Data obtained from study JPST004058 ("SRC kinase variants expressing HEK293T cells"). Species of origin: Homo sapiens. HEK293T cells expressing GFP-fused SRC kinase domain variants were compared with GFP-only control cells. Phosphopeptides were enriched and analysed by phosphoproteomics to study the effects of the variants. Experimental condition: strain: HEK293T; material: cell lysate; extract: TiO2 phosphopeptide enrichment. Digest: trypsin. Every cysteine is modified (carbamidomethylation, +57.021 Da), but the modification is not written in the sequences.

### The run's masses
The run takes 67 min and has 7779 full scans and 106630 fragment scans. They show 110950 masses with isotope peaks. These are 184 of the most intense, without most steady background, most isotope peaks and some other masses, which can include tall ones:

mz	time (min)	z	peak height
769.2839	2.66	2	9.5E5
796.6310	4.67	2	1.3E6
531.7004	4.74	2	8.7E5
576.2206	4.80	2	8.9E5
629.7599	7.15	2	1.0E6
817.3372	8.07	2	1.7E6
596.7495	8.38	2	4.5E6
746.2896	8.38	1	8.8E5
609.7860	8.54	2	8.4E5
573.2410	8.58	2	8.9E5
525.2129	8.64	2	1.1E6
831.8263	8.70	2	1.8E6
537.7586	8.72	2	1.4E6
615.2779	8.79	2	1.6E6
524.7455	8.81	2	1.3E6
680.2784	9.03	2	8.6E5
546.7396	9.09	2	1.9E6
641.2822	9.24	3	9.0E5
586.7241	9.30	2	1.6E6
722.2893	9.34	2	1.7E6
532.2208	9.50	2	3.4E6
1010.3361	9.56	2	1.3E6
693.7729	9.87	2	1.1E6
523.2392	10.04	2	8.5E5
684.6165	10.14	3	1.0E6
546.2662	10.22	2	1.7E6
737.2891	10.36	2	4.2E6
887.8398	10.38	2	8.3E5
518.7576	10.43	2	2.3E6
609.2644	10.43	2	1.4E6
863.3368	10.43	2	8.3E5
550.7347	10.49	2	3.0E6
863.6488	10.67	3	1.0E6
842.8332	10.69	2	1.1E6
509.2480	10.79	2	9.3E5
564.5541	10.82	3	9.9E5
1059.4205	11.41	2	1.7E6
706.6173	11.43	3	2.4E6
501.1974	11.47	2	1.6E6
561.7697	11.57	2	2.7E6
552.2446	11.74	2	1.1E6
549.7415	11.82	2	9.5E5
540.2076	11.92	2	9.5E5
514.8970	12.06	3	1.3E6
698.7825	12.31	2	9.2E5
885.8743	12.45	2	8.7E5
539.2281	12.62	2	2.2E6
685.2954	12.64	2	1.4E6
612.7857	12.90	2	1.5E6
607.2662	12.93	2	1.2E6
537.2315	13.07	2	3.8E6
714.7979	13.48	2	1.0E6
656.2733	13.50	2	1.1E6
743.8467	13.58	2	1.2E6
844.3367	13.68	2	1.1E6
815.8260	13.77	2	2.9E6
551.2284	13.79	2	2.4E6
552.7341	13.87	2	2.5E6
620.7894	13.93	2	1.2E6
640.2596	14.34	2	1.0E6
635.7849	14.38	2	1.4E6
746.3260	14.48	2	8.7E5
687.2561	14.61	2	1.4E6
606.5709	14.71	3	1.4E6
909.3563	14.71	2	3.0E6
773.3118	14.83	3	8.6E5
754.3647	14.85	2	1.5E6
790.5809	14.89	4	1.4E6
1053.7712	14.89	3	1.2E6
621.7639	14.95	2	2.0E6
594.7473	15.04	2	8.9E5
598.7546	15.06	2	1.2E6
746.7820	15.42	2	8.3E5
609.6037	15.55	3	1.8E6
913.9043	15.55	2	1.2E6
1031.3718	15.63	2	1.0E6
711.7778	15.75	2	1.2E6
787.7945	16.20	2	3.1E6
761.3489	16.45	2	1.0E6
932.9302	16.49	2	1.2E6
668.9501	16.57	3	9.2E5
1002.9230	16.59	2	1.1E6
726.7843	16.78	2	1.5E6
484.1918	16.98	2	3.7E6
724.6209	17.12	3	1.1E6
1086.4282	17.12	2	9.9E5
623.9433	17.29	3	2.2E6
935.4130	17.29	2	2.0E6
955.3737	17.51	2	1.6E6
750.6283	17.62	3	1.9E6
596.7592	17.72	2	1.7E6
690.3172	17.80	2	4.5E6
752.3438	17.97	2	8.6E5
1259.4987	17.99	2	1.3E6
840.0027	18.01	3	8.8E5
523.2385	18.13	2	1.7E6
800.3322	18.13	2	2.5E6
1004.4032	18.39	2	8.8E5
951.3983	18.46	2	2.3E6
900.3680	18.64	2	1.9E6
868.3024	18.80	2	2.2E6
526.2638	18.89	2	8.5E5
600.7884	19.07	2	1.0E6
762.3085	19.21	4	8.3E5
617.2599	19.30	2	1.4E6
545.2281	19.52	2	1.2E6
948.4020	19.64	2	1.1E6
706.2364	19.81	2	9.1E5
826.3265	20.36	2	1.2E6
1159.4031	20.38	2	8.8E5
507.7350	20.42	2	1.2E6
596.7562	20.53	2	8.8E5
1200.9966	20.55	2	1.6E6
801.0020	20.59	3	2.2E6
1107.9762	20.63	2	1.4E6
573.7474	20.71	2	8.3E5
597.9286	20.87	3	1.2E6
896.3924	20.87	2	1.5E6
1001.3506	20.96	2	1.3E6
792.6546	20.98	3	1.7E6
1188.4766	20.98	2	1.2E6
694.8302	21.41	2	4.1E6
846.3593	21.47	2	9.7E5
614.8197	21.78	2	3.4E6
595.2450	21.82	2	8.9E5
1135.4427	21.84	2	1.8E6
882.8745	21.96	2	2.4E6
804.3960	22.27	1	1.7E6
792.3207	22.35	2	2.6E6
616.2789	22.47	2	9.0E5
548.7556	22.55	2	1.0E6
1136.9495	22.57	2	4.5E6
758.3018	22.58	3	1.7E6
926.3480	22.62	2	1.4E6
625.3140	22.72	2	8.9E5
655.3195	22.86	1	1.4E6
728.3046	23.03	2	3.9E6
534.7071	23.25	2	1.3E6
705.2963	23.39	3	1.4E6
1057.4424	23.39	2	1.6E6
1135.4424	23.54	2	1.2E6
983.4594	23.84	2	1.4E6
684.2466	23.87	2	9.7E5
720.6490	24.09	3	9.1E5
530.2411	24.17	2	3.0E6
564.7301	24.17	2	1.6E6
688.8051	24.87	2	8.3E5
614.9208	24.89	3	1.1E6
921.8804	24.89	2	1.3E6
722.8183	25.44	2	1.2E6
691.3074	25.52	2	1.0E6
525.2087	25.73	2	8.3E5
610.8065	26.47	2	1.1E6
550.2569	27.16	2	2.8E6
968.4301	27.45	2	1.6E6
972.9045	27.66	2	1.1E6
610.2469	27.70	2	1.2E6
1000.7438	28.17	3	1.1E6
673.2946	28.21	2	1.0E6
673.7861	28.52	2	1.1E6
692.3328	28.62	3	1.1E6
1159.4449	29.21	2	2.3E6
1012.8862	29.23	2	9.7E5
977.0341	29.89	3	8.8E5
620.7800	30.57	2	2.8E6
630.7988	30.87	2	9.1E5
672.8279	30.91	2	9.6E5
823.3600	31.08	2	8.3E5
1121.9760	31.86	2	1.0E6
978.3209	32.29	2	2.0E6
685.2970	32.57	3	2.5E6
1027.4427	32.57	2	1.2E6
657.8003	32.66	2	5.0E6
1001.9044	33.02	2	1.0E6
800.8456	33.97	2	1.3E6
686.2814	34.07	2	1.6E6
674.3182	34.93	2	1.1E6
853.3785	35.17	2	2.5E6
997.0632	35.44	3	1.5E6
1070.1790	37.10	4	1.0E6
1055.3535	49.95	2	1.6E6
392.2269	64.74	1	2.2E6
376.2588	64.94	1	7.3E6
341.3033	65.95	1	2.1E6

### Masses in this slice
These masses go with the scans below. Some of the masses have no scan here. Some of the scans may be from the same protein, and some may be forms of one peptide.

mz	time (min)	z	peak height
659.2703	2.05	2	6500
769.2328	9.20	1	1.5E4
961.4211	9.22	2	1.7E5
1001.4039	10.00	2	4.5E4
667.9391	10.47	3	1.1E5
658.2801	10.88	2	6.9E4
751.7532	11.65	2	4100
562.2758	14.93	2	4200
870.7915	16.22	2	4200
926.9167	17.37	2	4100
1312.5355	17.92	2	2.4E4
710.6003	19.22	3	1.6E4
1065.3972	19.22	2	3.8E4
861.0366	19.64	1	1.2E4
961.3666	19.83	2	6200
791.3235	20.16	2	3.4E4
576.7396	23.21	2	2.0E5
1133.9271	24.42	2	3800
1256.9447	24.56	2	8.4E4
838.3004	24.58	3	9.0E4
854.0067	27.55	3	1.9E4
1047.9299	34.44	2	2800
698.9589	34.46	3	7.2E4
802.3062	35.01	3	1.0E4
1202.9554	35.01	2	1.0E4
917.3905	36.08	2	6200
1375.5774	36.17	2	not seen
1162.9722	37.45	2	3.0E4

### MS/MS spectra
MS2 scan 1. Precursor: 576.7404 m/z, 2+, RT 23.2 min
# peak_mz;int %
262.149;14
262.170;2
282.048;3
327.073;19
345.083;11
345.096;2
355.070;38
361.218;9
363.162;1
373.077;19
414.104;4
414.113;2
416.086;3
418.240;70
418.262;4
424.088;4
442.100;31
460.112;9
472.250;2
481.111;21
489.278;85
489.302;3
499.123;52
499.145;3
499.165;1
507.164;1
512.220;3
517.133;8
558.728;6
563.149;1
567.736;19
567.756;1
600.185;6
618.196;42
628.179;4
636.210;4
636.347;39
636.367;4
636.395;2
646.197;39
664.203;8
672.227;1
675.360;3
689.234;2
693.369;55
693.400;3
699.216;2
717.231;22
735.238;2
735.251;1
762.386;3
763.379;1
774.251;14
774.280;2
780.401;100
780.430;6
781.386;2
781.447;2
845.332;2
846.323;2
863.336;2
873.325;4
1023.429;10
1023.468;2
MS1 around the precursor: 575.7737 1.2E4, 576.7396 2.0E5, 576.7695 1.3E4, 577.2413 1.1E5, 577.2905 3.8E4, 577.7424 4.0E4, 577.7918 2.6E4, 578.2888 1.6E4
Ranked matches:
1. EY(ph)SGFAGVSR (0.99)
Protein: Bcl-2-associated transcription factor 1 (BCLAF1, Q9NYF8)
Peak identities: 262.149 is y2; 345.083 is a2; 355.070 is b2-H2O; 361.218 is y3; 373.077 is b2; 418.240 is y4; 442.100 is b3-H2O; 460.112 is b3; 472.250 is y5-NH3; 489.278 is y5; 499.123 is b4-H2O; 512.220 is y9^2+; 517.133 is b4; 567.736 is precursor-H2O^2+; 636.210 is a5; 636.347 is y6; 646.197 is b5-H2O; 664.203 is b5; 675.360 is y7-H2O; 693.369 is y7; 717.231 is b6-H2O; 735.238 is b6; 762.386 is y8-H2O; 763.379 is y8-NH3; 774.251 is b7-H2O; 780.401 is y8; 873.325 is b8-H2O; 1023.429 is y9

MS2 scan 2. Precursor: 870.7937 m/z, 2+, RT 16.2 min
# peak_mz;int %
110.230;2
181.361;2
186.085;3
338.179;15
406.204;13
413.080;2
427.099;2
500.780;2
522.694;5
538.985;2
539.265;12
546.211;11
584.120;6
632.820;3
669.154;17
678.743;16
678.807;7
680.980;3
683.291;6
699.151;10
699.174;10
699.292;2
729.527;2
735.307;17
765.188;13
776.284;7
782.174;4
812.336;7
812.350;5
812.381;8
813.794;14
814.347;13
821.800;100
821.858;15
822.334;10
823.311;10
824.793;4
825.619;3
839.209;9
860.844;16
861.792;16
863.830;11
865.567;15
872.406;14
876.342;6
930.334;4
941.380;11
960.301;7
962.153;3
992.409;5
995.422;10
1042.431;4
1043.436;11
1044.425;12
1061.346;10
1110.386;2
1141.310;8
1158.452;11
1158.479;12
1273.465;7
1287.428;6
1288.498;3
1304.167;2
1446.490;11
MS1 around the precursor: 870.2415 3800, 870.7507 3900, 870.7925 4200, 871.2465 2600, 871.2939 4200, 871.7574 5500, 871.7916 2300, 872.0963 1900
Ranked matches:
1. DS(ph)EGDDTEETEDYR (0.99)
Protein: Bcl-2-associated transcription factor 1 (BCLAF1, Q9NYF8)
Peak identities: 338.179 is y2; 584.120 is b5; 683.291 is y5; 699.151 is b6; 782.174 is b7-H2O; 812.336 is y6; 821.800 is precursor-H3PO4^2+; 861.792 is precursor-H2O^2+; 941.380 is y7; 960.301 is b9-H3PO4; 1042.431 is y8; 1061.346 is b10-H3PO4; 1141.310 is b10-H2O

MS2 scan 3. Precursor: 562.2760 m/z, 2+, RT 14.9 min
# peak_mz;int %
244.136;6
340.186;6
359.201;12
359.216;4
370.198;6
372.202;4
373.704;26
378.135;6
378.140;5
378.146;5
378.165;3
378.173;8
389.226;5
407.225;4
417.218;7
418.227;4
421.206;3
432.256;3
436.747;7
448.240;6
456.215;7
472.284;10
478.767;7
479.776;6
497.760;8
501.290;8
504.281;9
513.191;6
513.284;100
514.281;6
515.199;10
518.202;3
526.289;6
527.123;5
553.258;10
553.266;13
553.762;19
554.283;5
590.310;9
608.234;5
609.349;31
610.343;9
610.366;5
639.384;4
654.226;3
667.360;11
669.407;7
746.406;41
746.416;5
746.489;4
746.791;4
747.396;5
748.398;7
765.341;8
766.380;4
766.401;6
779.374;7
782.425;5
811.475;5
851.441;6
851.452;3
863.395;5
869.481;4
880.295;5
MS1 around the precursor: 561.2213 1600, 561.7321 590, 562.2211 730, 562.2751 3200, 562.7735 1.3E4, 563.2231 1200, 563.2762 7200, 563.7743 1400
Ranked matches:
1. S(ph)PIHHIPSR (0.99)
Protein: Bcl-2-associated transcription factor 1 (BCLAF1, Q9NYF8)
Peak identities: 244.136 is y2-H2O; 359.201 is y3; 373.704 is y6^2+; 378.140 is b3; 417.218 is b4-H3PO4; 472.284 is y4; 478.767 is y8^2+; 501.290 is int(IHHI); 513.284 is precursor-H3PO4^2+; 515.199 is b4; 553.266 is precursor-H2O^2+; 553.762 is precursor-NH3^2+; 554.283 is b5-H3PO4; 609.349 is y5; 667.360 is b6-H3PO4; 746.406 is y6; 765.341 is b6; 851.452 is b8-H3PO4

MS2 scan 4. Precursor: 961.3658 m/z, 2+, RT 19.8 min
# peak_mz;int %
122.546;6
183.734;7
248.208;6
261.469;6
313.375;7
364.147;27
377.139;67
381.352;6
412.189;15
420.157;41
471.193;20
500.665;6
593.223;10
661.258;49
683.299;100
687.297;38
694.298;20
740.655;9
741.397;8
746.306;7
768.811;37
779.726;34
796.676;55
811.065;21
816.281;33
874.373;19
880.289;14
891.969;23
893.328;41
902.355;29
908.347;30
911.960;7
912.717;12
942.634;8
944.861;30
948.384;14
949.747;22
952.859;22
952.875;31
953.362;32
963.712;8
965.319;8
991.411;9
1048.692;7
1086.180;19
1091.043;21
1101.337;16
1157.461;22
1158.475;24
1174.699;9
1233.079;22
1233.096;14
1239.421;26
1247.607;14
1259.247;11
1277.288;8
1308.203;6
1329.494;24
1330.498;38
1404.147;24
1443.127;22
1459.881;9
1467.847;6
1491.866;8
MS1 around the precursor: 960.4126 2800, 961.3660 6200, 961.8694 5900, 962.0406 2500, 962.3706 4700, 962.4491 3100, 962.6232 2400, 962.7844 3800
Ranked matches:
1. FNDSEGDDTEETEDYR (0.90)
Protein: Bcl-2-associated transcription factor 1 (BCLAF1, Q9NYF8)
Peak identities: 377.139 is b3; 593.223 is b5; 683.299 is y5; 880.289 is b8; 952.859 is precursor-NH3^2+; 953.362 is precursor-NH3^2+ M+1; 1157.461 is y9; 1239.421 is b11; 1329.494 is y11; 1330.498 is y11 M+1

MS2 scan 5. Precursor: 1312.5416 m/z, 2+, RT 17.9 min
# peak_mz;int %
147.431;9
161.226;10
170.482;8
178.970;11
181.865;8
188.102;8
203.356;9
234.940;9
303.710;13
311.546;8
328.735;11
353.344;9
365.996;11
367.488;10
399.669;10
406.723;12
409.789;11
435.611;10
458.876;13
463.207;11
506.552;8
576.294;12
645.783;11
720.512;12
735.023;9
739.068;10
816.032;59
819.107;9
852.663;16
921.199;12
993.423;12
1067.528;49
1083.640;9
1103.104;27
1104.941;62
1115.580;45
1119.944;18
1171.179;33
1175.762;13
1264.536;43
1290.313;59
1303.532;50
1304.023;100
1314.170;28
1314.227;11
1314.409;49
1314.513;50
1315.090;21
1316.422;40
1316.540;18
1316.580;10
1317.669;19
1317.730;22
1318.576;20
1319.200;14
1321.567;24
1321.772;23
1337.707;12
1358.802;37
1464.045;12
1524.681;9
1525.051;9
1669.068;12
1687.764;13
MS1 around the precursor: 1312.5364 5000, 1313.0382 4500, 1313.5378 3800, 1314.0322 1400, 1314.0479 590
Ranked matches: no peptide assigned

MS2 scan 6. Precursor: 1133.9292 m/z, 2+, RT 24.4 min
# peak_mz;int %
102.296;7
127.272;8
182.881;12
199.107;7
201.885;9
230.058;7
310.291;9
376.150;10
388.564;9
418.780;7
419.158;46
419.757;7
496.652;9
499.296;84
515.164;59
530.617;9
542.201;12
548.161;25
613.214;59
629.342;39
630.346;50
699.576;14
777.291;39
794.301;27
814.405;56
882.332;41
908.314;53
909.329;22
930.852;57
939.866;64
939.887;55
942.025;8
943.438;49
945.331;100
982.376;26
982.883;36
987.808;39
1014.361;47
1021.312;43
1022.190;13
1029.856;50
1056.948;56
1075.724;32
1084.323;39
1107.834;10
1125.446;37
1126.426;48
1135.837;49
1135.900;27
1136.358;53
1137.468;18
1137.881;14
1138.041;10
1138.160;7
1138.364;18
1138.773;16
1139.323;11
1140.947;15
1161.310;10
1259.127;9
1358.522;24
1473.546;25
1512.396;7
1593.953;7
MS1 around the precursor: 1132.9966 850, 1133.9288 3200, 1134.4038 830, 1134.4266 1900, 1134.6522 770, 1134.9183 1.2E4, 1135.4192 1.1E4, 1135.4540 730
Ranked matches:
1. SSESSCGVDGDY(ph)EDAELNPR (0.90)
Protein: Breakpoint cluster region protein (BCR, P11274)
Peak identities: 499.296 is y4; 794.301 is b8; 814.405 is y7; 909.329 is b9; 943.438 is y8; 982.376 is y17^2+; 982.883 is y17^2+ M+1; 1358.522 is y11; 1473.546 is y12

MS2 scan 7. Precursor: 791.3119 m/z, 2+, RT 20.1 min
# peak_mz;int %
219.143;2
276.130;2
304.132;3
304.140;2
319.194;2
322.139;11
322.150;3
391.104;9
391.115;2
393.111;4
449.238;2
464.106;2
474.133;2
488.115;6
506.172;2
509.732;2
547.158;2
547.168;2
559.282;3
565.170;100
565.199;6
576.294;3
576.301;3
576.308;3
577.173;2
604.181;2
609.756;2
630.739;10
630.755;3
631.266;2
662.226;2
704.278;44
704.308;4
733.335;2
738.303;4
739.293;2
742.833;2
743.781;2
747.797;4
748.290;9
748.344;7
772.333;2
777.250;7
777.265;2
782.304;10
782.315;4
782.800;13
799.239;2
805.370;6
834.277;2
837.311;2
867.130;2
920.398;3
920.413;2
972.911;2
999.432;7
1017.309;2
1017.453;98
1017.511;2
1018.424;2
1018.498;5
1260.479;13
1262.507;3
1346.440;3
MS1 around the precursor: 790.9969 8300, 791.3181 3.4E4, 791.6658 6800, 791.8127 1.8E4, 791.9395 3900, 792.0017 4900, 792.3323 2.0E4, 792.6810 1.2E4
Ranked matches:
1. SSFY(ph)PDGGDQETAK (0.99)
Protein: Bcl-2-associated transcription factor 1 (BCLAF1, Q9NYF8)
Peak identities: 304.132 is b3-H2O; 319.194 is y3; 322.139 is b3; 391.104 is int(FY(ph)); 547.158 is b4-H2O; 559.282 is y5-NH3; 565.170 is b4; 576.301 is y5; 630.739 is y11^2+; 662.226 is b5; 704.278 is y12^2+; 747.797 is y13^2+; 748.344 is y7; 777.250 is b6; 782.304 is precursor-H2O^2+; 782.800 is precursor-NH3^2+; 805.370 is y8; 834.277 is b7; 920.398 is y9; 999.432 is y10-H2O; 1017.453 is y10; 1260.479 is y11; 1346.440 is b12-H2O

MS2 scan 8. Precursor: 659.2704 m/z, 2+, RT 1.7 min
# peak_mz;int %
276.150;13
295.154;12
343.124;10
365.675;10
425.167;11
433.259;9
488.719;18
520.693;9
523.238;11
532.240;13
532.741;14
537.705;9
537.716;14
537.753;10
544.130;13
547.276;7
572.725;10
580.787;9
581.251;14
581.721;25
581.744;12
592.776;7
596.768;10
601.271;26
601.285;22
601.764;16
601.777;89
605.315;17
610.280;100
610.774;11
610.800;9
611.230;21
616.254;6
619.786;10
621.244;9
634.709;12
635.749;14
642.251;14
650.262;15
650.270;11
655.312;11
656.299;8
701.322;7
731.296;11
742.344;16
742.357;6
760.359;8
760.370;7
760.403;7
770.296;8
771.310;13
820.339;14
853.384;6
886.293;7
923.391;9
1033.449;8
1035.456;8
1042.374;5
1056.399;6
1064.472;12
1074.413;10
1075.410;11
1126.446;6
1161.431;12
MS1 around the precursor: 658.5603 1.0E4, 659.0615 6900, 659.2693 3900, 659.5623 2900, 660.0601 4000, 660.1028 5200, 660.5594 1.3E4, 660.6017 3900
Ranked matches:
1. GVSSESS(ph)GDREK (0.65)
2. GVSSES(ph)SGDREK (0.30)
Positional isomers that this scan does not fully resolve.
Protein: Splicing factor 3B subunit 2 (SF3B2, Q13435)
Peak identities (first sequence): 276.150 is y2; 488.719 is y9-H3PO4^2+; 532.240 is y10-H3PO4^2+; 532.741 is y10-H3PO4^2+ M+1; 537.705 is y9^2+; 547.276 is y4; 610.280 is precursor-H3PO4^2+; 616.254 is b7-H3PO4; 650.262 is precursor-H2O^2+; 760.359 is y7-H3PO4; 771.310 is y6; 886.293 is b9; 1042.374 is b10; 1056.399 is y9-H2O; 1074.413 is y9; 1075.410 is y9 M+1; 1161.431 is y10

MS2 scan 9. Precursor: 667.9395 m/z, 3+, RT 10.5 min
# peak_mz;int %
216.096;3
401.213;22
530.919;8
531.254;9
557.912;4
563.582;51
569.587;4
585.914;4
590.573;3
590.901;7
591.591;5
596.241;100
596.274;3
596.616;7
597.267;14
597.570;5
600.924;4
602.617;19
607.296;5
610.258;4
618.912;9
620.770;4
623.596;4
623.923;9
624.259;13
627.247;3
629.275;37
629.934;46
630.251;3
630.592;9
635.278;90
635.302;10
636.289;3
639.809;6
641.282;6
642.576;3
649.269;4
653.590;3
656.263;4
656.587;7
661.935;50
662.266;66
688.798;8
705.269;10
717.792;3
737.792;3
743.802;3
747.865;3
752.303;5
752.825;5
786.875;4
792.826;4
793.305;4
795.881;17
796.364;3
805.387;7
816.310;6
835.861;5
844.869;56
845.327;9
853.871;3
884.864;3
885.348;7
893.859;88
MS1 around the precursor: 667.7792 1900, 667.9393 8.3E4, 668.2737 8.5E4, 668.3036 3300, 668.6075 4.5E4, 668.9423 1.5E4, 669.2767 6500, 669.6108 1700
Ranked matches:
1. NTPSQHSHS(ph)IQHS(ph)PER (0.50)
2. NTPSQHS(ph)HSIQHS(ph)PER (0.40)
Positional isomers that this scan does not fully resolve.
Protein: Bcl-2-associated transcription factor 1 (BCLAF1, Q9NYF8)
Peak identities (first sequence): 216.096 is b2; 401.213 is y3; 596.241 is y14^3+; 607.296 is y5-H3PO4; 635.278 is precursor-H3PO4^3+; 649.269 is b11^2+; 661.935 is precursor-H2O^3+; 662.266 is precursor-NH3^3+; 688.798 is y11-H3PO4^2+; 705.269 is y5; 717.792 is b12^2+; 737.792 is y11^2+; 752.303 is b13-H3PO4^2+; 752.825 is y12-H3PO4^2+; 793.305 is y12-NH3^2+; 816.310 is y6-NH3; 844.869 is y14-H3PO4^2+; 845.327 is y13^2+; 884.864 is y14-H2O^2+; 885.348 is y14-NH3^2+; 893.859 is y14^2+

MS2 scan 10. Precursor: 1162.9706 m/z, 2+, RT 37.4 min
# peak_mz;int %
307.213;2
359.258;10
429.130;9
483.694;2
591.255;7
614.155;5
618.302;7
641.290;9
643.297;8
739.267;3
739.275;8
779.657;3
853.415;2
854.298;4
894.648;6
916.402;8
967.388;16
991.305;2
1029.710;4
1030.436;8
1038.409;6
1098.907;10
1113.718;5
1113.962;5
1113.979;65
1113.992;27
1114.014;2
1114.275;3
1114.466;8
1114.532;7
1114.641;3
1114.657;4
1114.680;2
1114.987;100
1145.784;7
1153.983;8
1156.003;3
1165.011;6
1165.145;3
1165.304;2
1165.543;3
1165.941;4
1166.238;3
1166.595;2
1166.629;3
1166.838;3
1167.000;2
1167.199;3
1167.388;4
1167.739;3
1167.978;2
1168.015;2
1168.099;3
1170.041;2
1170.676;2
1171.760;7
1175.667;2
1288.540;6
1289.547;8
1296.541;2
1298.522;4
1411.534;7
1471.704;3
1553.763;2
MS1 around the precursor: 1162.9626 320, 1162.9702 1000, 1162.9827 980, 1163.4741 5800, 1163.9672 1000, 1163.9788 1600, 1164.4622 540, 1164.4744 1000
Ranked matches:
1. GRAEGEWEDQEALDYFS(ph)DK (0.75)
2. GRAEGEWEDQEALDY(ph)FSDK (0.10)
Positional isomers that this scan does not fully resolve.
Protein: Bcl-2-associated transcription factor 1 (BCLAF1, Q9NYF8)
Peak identities (first sequence): 429.130 is y3; 641.290 is y5-H3PO4; 739.267 is y5; 854.298 is y6; 967.388 is y7; 1030.436 is b9; 1038.409 is y8; 1113.979 is precursor-H3PO4^2+; 1153.983 is precursor-H2O^2+

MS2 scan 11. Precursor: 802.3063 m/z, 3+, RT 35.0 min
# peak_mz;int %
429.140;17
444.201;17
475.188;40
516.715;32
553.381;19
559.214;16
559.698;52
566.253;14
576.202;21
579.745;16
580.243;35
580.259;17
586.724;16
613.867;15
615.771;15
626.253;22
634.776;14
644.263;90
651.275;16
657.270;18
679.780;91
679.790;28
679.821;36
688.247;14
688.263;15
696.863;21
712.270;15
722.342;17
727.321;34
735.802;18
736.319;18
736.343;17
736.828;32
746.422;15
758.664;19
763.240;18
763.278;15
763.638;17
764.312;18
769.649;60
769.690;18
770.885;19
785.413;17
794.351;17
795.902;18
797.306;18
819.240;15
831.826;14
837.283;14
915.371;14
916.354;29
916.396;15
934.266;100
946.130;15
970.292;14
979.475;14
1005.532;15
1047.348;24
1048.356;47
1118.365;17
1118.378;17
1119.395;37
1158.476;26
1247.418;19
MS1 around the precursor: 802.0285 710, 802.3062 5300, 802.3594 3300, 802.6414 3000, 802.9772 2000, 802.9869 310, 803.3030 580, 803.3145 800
Ranked matches:
1. GRAEGEWEDQEALDY(ph)FS(ph)DK (0.90)
Protein: Bcl-2-associated transcription factor 1 (BCLAF1, Q9NYF8)
Peak identities: 429.140 is y3; 475.188 is y7-H3PO4^2+; 559.214 is int(WEDQ); 559.698 is y8^2+; 576.202 is y4; 579.745 is b10^2+; 644.263 is b11^2+; 679.780 is b12^2+; 688.247 is y10^2+; 727.321 is b13-H2O^2+; 736.319 is b13^2+; 769.649 is precursor-H3PO4^3+; 819.240 is y5; 915.371 is b15^2+; 934.266 is y6; 1047.348 is y7; 1118.378 is y8; 1158.476 is b10; 1247.418 is y9

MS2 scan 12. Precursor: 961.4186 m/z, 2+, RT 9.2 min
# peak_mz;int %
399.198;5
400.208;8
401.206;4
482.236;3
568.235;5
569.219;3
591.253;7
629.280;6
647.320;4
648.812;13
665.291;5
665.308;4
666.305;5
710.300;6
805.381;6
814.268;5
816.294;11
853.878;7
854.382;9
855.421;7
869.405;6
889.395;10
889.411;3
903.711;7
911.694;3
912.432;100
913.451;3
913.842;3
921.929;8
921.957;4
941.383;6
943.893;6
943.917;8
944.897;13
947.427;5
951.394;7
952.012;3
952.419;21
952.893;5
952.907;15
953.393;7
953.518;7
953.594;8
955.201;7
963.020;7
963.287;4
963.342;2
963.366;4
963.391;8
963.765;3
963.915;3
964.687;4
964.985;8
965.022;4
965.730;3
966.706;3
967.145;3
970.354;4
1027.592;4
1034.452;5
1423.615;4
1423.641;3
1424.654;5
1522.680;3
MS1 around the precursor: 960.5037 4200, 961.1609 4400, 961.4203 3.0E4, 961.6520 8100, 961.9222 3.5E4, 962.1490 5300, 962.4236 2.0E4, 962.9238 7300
Ranked matches:
1. NTPSQHSHSIQHS(ph)PER (0.75)
2. NTPSQHSHS(ph)IQHSPER (0.10)
Positional isomers that this scan does not fully resolve.
Protein: Bcl-2-associated transcription factor 1 (BCLAF1, Q9NYF8)
Peak identities (first sequence): 401.206 is y3; 629.280 is y10^2+; 648.812 is y11-H3PO4^2+; 665.308 is b6; 816.294 is y6-NH3; 853.878 is y14^2+; 854.382 is y14^2+ M+1; 855.421 is y15-H3PO4^2+; 889.395 is b8; 912.432 is precursor-H3PO4^2+; 952.419 is precursor-H2O^2+; 952.907 is precursor-NH3^2+; 1423.641 is b13-H3PO4; 1424.654 is y12-H3PO4; 1522.680 is y12

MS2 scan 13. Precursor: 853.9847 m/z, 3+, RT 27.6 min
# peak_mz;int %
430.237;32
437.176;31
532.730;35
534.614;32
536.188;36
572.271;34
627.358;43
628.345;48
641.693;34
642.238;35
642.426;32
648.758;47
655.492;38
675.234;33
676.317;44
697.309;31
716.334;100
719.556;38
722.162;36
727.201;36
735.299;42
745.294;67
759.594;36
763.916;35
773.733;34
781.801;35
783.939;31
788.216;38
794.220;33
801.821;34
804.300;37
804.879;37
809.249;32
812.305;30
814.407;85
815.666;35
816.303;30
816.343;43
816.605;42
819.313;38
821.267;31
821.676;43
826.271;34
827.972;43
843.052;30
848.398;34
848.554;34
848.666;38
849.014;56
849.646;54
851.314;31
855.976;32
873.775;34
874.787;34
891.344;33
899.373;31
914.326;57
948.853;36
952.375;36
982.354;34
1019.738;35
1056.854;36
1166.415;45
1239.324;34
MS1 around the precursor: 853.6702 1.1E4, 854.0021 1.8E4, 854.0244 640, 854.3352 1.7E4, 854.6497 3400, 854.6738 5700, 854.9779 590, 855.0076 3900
Ranked matches:
1. GRSSES(ph)SCGVDGDY(ph)EDAELNPR (0.10)
2. GRSS(ph)ESSCGVDGDY(ph)EDAELNPR (0.10)
3. GRSSESS(ph)CGVDGDY(ph)EDAELNPR (0.10)
4. GRS(ph)SESSCGVDGDY(ph)EDAELNPR (0.10)
5. something unlisted (0.60)
Positional isomers that this scan does not fully resolve.
Protein: Breakpoint cluster region protein (BCR, P11274), if the peptide is right
Peak identities (first sequence): 628.345 is y5; 642.238 is y10-H2O^2+; 809.249 is b14^2+; 814.407 is y7; 873.775 is b15^2+; 982.354 is b18-H3PO4^2+

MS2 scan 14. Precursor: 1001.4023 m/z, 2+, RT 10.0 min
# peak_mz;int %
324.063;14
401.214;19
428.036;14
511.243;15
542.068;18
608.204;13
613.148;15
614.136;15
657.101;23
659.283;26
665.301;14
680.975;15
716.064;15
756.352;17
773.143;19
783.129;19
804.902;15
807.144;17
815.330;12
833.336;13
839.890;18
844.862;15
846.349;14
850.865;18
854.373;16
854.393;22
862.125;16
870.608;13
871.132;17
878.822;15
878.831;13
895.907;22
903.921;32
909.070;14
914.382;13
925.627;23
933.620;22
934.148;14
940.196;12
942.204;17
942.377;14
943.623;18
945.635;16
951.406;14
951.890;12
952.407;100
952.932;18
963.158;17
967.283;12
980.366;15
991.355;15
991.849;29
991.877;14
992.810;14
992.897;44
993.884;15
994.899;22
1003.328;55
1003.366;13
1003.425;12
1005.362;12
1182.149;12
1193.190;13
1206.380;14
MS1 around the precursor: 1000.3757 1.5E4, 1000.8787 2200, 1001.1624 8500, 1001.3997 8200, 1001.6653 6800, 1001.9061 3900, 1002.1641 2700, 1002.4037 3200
Ranked matches:
1. NTPSQHS(ph)HSIQHS(ph)PER (0.45)
2. NTPSQHSHS(ph)IQHS(ph)PER (0.35)
3. something unlisted (0.20)
Positional isomers that this scan does not fully resolve.
Protein: Bcl-2-associated transcription factor 1 (BCLAF1, Q9NYF8), if the peptide is right
Peak identities (first sequence): 401.214 is y3; 665.301 is b6; 815.330 is y6-H2O; 833.336 is y6; 844.862 is y14-H3PO4^2+; 952.407 is precursor-H3PO4^2+; 992.897 is precursor-NH3^2+

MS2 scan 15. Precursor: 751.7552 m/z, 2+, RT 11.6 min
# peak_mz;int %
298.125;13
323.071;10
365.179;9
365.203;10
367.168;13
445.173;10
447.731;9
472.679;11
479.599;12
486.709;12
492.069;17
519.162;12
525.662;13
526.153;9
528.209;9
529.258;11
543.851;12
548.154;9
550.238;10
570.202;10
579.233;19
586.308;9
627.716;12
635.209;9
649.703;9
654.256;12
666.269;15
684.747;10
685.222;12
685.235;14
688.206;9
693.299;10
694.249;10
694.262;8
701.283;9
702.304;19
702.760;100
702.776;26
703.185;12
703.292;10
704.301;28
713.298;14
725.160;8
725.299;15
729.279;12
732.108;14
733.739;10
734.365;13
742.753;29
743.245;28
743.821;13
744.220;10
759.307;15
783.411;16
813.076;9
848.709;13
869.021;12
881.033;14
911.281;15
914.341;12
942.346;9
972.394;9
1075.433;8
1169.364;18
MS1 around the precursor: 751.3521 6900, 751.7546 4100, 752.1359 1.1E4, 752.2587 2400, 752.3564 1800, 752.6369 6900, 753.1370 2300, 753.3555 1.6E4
Ranked matches:
1. GFEEEHKDS(ph)DDD (0.99)
Protein: Splicing factor 3B subunit 2 (SF3B2, Q13435)
Peak identities: 445.173 is b4-H2O; 486.709 is b8^2+; 526.153 is int(KDS(ph)D); 548.154 is y5-H3PO4; 570.202 is b9^2+; 627.716 is b10^2+; 649.703 is y10^2+; 685.235 is b11^2+; 701.283 is a6; 702.760 is precursor-H3PO4^2+; 729.279 is b6; 742.753 is precursor-H2O^2+; 743.245 is precursor-NH3^2+; 911.281 is y7; 942.346 is y8-H3PO4; 972.394 is b8; 1169.364 is y9

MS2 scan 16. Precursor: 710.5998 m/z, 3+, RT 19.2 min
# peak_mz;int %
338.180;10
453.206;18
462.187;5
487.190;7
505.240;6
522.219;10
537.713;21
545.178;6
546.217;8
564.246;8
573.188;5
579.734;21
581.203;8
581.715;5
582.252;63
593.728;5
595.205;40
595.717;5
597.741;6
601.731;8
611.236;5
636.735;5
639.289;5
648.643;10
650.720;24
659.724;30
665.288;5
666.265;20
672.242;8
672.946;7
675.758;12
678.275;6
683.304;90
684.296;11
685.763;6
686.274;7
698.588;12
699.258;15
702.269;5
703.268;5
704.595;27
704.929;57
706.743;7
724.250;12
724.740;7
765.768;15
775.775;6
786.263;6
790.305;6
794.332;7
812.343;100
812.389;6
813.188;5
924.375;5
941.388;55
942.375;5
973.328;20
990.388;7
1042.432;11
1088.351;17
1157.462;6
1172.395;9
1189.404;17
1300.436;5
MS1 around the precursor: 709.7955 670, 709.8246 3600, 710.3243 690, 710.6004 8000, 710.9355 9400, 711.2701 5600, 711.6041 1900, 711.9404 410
Compared with scan 2, the neutral mass is about 389.20 Da heavier. Recurring here: scan 2's y2, y5, y6, y7 and y8. Shifted by that mass: that scan's b5 to 973.328 (b8 here), b6 to 1088.351 (b9 here).
Ranked matches:
1. KFNDS(ph)EGDDTEETEDYR (0.99)
Protein: Bcl-2-associated transcription factor 1 (BCLAF1, Q9NYF8)
Peak identities: 338.180 is y2; 453.206 is y3; 462.187 is y7-H2O^2+; 505.240 is b4; 546.217 is b10-H3PO4^2+; 564.246 is y4-H2O; 582.252 is y4; 595.205 is b10^2+; 636.735 is y10^2+; 650.720 is b11-H2O^2+; 659.724 is b11^2+; 665.288 is y5-H2O; 666.265 is y5-NH3; 672.242 is b5; 683.304 is y5; 704.595 is precursor-H2O^3+; 704.929 is precursor-NH3^3+; 724.250 is b12^2+; 765.768 is b13-H2O^2+; 790.305 is b14-H3PO4^2+; 794.332 is y6-H2O; 812.343 is y6; 924.375 is y7-NH3; 941.388 is y7; 973.328 is b8; 990.388 is b9-H3PO4; 1042.432 is y8; 1088.351 is b9; 1157.462 is y9; 1172.395 is b10-NH3; 1189.404 is b10; 1300.436 is b11-H2O

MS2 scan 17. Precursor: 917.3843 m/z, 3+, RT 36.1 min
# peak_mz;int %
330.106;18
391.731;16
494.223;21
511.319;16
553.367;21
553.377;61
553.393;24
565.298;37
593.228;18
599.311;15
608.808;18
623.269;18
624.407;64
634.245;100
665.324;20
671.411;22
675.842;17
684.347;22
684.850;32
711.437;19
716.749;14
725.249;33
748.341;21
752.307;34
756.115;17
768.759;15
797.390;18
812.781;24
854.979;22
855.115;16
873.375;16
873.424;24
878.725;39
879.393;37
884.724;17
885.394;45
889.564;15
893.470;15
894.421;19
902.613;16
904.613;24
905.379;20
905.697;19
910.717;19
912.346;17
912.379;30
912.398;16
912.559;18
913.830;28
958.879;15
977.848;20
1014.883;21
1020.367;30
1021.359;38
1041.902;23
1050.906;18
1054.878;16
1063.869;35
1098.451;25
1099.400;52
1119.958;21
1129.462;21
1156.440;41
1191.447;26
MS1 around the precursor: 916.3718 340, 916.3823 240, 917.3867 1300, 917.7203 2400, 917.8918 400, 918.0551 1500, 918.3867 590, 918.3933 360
Ranked matches:
1. LAALALASSENSS(ph)STPEECEEMSEK (0.25)
2. LAALALASSENSSS(ph)TPEECEEMSEK (0.25)
3. LAALALASSENS(ph)SSTPEECEEMSEK (0.20)
4. LAALALASSENSSST(ph)PEECEEMSEK (0.15)
5. something unlisted (0.15)
Positional isomers that this scan does not fully resolve.
Protein: Nucleolar protein 56 (NOP56, O00567)
Peak identities (first sequence): 494.223 is y4; 553.367 is b6; 623.269 is y5; 624.407 is b7; 634.245 is y10^2+; 711.437 is b8; 752.307 is y6; 884.724 is precursor-H3PO4^3+; 912.346 is y7; 1014.883 is y18-H3PO4^2+; 1020.367 is y17^2+; 1054.878 is y18-H2O^2+; 1063.869 is y18^2+; 1099.400 is y19^2+; 1191.447 is y21^2+

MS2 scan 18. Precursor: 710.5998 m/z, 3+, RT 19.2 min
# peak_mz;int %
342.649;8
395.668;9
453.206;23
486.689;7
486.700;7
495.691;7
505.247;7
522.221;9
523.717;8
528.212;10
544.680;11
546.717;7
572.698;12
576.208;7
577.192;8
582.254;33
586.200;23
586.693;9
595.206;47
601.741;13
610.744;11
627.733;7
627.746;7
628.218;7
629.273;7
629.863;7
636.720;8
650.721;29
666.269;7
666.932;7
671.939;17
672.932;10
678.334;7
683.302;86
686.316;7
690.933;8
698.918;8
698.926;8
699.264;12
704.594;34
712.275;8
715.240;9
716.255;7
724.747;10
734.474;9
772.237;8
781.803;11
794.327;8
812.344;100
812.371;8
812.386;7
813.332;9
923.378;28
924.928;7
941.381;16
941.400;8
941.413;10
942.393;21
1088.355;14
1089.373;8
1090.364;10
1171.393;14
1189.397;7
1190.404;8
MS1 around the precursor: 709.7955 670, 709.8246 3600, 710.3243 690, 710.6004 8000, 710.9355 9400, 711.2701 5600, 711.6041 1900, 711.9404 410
The same precursor as scan 16 and at about the same time. Recurring here: that scan's b9, b10, b10^2+, y3, y4, y5, y6 and y7.
Ranked matches:
1. KFNDS(ph)EGDDTEETEDYR (0.90)
Protein: Bcl-2-associated transcription factor 1 (BCLAF1, Q9NYF8)
Peak identities: 453.206 is y3; 495.691 is b9-H3PO4^2+; 505.247 is b4; 544.680 is b9^2+; 582.254 is y4; 586.200 is b10-H2O^2+; 586.693 is b10-NH3^2+; 595.206 is b10^2+; 610.744 is b11-H3PO4^2+; 627.746 is y10-H2O^2+; 650.721 is b11-H2O^2+; 666.269 is y5-NH3; 683.302 is y5; 704.594 is precursor-H2O^3+; 715.240 is b12-H2O^2+; 794.327 is y6-H2O; 812.344 is y6; 923.378 is y7-H2O; 941.381 is y7; 1088.355 is b9; 1171.393 is b10-H2O; 1189.397 is b10; 1190.404 is b10 M+1

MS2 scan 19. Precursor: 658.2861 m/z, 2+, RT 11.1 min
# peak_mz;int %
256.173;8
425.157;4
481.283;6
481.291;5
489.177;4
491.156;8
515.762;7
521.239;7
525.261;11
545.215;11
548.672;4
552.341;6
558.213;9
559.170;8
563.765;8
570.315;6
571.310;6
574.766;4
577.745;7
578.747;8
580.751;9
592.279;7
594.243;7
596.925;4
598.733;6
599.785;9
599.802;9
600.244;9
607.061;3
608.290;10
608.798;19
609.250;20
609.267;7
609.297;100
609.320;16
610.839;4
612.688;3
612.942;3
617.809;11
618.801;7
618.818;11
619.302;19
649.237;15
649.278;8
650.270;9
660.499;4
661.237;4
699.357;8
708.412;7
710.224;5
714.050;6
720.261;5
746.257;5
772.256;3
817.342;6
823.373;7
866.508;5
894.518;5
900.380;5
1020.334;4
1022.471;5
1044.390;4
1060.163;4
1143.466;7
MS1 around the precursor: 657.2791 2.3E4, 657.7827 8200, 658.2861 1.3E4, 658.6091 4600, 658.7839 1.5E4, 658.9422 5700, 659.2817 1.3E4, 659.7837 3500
Ranked matches:
1. VRGVS(ph)SESSGDR (0.55)
2. VRGVSS(ph)ESSGDR (0.30)
3. something unlisted (0.15)
Positional isomers that this scan does not fully resolve.
Protein: Splicing factor 3B subunit 2 (SF3B2, Q13435)
Peak identities (first sequence): 256.173 is b2; 481.291 is b5-H3PO4; 521.239 is y5; 600.244 is y11-NH3^2+; 609.297 is precursor-H3PO4^2+; 649.278 is precursor-H2O^2+; 650.270 is y6

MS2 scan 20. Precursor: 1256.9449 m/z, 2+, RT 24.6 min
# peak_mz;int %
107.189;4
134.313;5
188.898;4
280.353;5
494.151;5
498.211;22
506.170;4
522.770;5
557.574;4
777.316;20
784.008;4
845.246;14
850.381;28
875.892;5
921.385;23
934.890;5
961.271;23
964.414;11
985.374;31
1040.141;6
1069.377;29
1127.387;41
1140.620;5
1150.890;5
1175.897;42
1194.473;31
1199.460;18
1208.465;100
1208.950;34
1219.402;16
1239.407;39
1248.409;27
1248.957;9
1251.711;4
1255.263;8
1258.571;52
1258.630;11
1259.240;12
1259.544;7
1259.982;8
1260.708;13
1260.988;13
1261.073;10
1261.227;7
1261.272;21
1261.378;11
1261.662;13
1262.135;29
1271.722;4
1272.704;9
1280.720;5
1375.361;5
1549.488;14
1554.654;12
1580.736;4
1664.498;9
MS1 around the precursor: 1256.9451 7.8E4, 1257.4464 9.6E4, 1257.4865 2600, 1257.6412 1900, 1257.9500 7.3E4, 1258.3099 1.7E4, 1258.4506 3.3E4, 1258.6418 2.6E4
Ranked matches:
1. FNDS(ph)EGDDTEETEDY(ph)RQFR (0.90)
Protein: Bcl-2-associated transcription factor 1 (BCLAF1, Q9NYF8)
Peak identities: 777.316 is y11^2+; 845.246 is b7; 964.414 is y6; 985.374 is y15^2+; 1194.473 is y8; 1248.409 is precursor-NH3^2+; 1549.488 is b13; 1664.498 is b14

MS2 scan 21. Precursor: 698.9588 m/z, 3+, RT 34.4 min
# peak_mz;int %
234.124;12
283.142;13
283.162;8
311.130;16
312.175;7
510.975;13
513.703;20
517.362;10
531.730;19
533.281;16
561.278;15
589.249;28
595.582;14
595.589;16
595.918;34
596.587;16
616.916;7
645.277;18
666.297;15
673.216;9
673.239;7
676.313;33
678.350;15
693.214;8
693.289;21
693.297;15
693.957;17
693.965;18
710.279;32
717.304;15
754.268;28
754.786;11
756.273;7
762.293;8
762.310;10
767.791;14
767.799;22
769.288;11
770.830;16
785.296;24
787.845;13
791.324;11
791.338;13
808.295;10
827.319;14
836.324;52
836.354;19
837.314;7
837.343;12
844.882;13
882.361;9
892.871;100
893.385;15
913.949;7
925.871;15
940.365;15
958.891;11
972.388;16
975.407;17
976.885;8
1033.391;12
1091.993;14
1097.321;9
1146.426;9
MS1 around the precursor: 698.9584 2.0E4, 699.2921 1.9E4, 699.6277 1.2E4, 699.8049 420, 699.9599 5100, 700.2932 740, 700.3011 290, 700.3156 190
Ranked matches:
1. YFLHDDRDDGVDY(ph)WAK (0.99)
Protein: Bcl-2-associated transcription factor 1 (BCLAF1, Q9NYF8)
Peak identities: 283.142 is a2; 531.730 is b8^2+; 561.278 is b4; 589.249 is b9^2+; 595.582 is y14^3+; 666.297 is precursor-H3PO4^3+; 676.313 is b5; 693.289 is precursor-NH3^3+; 710.279 is y11^2+; 762.293 is y5; 767.799 is y12^2+; 791.338 is b6; 827.319 is y13-H2O^2+; 836.324 is y13^2+; 837.314 is b13-H2O^2+; 892.871 is y14^2+; 1033.391 is y8

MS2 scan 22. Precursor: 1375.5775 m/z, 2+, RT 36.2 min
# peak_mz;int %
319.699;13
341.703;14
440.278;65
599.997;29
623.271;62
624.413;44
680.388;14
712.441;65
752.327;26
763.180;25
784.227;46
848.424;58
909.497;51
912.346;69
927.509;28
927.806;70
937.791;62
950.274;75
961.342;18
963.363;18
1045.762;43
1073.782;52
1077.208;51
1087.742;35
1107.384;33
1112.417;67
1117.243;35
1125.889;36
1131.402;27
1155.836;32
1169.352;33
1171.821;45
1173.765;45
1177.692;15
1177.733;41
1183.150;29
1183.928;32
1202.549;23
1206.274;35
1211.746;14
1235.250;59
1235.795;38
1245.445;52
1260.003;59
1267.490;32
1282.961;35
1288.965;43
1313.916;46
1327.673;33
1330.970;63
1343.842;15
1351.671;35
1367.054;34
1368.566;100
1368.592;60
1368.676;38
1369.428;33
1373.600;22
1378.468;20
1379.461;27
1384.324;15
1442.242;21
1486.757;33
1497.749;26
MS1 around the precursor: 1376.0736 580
Ranked matches:
1. LAALALASSENSSST(ph)PEECEEMSEK (0.25)
2. LAALALASSENSSS(ph)TPEECEEMSEK (0.15)
3. LAALALASSENSS(ph)STPEECEEMSEK (0.10)
4. LAALALASSENS(ph)SSTPEECEEMSEK (0.10)
5. something unlisted (0.40)
Positional isomers that this scan does not fully resolve.
Protein: Nucleolar protein 56 (NOP56, O00567), if the peptide is right
Peak identities (first sequence): 440.278 is b5; 623.271 is y5; 624.413 is b7; 752.327 is y6; 909.497 is b10-H2O; 912.346 is y7; 927.509 is b10; 1267.490 is y10; 1367.054 is precursor-NH3^2+

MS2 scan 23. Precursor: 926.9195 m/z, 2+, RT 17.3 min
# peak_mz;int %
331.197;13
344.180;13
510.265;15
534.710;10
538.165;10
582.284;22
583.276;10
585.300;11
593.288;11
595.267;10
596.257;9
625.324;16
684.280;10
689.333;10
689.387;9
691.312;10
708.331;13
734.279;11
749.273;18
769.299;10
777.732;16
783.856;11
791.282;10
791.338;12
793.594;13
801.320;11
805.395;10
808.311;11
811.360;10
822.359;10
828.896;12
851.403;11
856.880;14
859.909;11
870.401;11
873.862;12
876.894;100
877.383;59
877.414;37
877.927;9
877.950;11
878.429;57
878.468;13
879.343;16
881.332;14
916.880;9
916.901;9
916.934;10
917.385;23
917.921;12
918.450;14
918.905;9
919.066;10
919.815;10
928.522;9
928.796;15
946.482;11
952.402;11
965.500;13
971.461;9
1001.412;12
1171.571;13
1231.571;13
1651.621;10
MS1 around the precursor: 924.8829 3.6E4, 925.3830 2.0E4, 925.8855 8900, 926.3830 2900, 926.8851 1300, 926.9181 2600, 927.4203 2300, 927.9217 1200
Ranked matches:
1. GVGSGPHPPDTQQPS(ph)PSK (0.65)
2. GVGSGPHPPDT(ph)QQPSPSK (0.10)
3. something unlisted (0.25)
Positional isomers that this scan does not fully resolve.
Protein: Tensin-3 (TNS3, Q68CZ2), if the peptide is right
Peak identities (first sequence): 331.197 is y3; 582.284 is y11-H3PO4^2+; 625.324 is y6-H3PO4; 689.333 is b8; 811.360 is y15-H2O^2+; 877.927 is precursor-H3PO4^2+; 917.921 is precursor-H2O^2+; 952.402 is y8

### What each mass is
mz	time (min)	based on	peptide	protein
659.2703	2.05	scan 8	GVSSESS(ph)GDREK (site uncertain)	SF3B2
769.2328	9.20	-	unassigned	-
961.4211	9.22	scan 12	NTPSQHSHSIQHS(ph)PER (site uncertain)	BCLAF1
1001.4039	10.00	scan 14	NTPSQHS(ph)HSIQHS(ph)PER (only a guess)	BCLAF1, if the peptide is right
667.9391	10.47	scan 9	NTPSQHSHS(ph)IQHS(ph)PER (site uncertain)	BCLAF1
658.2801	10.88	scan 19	VRGVS(ph)SESSGDR (site uncertain)	SF3B2
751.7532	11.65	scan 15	GFEEEHKDS(ph)DDD	SF3B2
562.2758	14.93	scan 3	S(ph)PIHHIPSR	BCLAF1
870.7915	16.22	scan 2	DS(ph)EGDDTEETEDYR	BCLAF1
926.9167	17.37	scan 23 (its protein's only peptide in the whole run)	GVGSGPHPPDTQQPS(ph)PSK (uncertain)	TNS3, if the peptide is right (rests on one peptide)
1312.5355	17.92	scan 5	unassigned	-
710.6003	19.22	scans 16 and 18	KFNDS(ph)EGDDTEETEDYR	BCLAF1
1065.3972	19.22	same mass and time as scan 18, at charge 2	KFNDS(ph)EGDDTEETEDYR	BCLAF1
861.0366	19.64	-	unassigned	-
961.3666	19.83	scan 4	FNDSEGDDTEETEDYR	BCLAF1
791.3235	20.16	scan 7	SSFY(ph)PDGGDQETAK	BCLAF1
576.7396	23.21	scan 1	EY(ph)SGFAGVSR	BCLAF1
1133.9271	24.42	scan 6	SSESSCGVDGDY(ph)EDAELNPR	BCR
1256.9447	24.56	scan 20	FNDS(ph)EGDDTEETEDY(ph)RQFR	BCLAF1
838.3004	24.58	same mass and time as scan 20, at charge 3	FNDS(ph)EGDDTEETEDY(ph)RQFR	BCLAF1
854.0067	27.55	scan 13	GRSSES(ph)SCGVDGDY(ph)EDAELNPR (only a guess)	BCR, if the peptide is right
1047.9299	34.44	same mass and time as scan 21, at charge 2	YFLHDDRDDGVDY(ph)WAK	BCLAF1
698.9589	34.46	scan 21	YFLHDDRDDGVDY(ph)WAK	BCLAF1
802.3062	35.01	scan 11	GRAEGEWEDQEALDY(ph)FS(ph)DK	BCLAF1
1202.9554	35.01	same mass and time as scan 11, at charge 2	GRAEGEWEDQEALDY(ph)FS(ph)DK	BCLAF1
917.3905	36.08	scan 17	LAALALASSENSS(ph)STPEECEEMSEK (site uncertain)	NOP56
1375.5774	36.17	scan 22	LAALALASSENSSST(ph)PEECEEMSEK (only a guess)	NOP56, if the peptide is right
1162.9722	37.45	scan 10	GRAEGEWEDQEALDYFS(ph)DK (site uncertain)	BCLAF1

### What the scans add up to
- Scans 1, 2, 3, 4, 7, 9, 10, 11, 12, 16, 18, 20 and 21: 10 peptides of Bcl-2-associated transcription factor 1 (BCLAF1, Q9NYF8). These scans cover residues 256-271, 290-298, 319-332, 369-387, 393-412, 785-794 and 846-861 of its 920 residues. Scan 14 may belong here too.
- Scans 8, 15 and 19: 3 peptides of Splicing factor 3B subunit 2 (SF3B2, Q13435). These scans cover residues 339-352 and 423-434 of its 895 residues.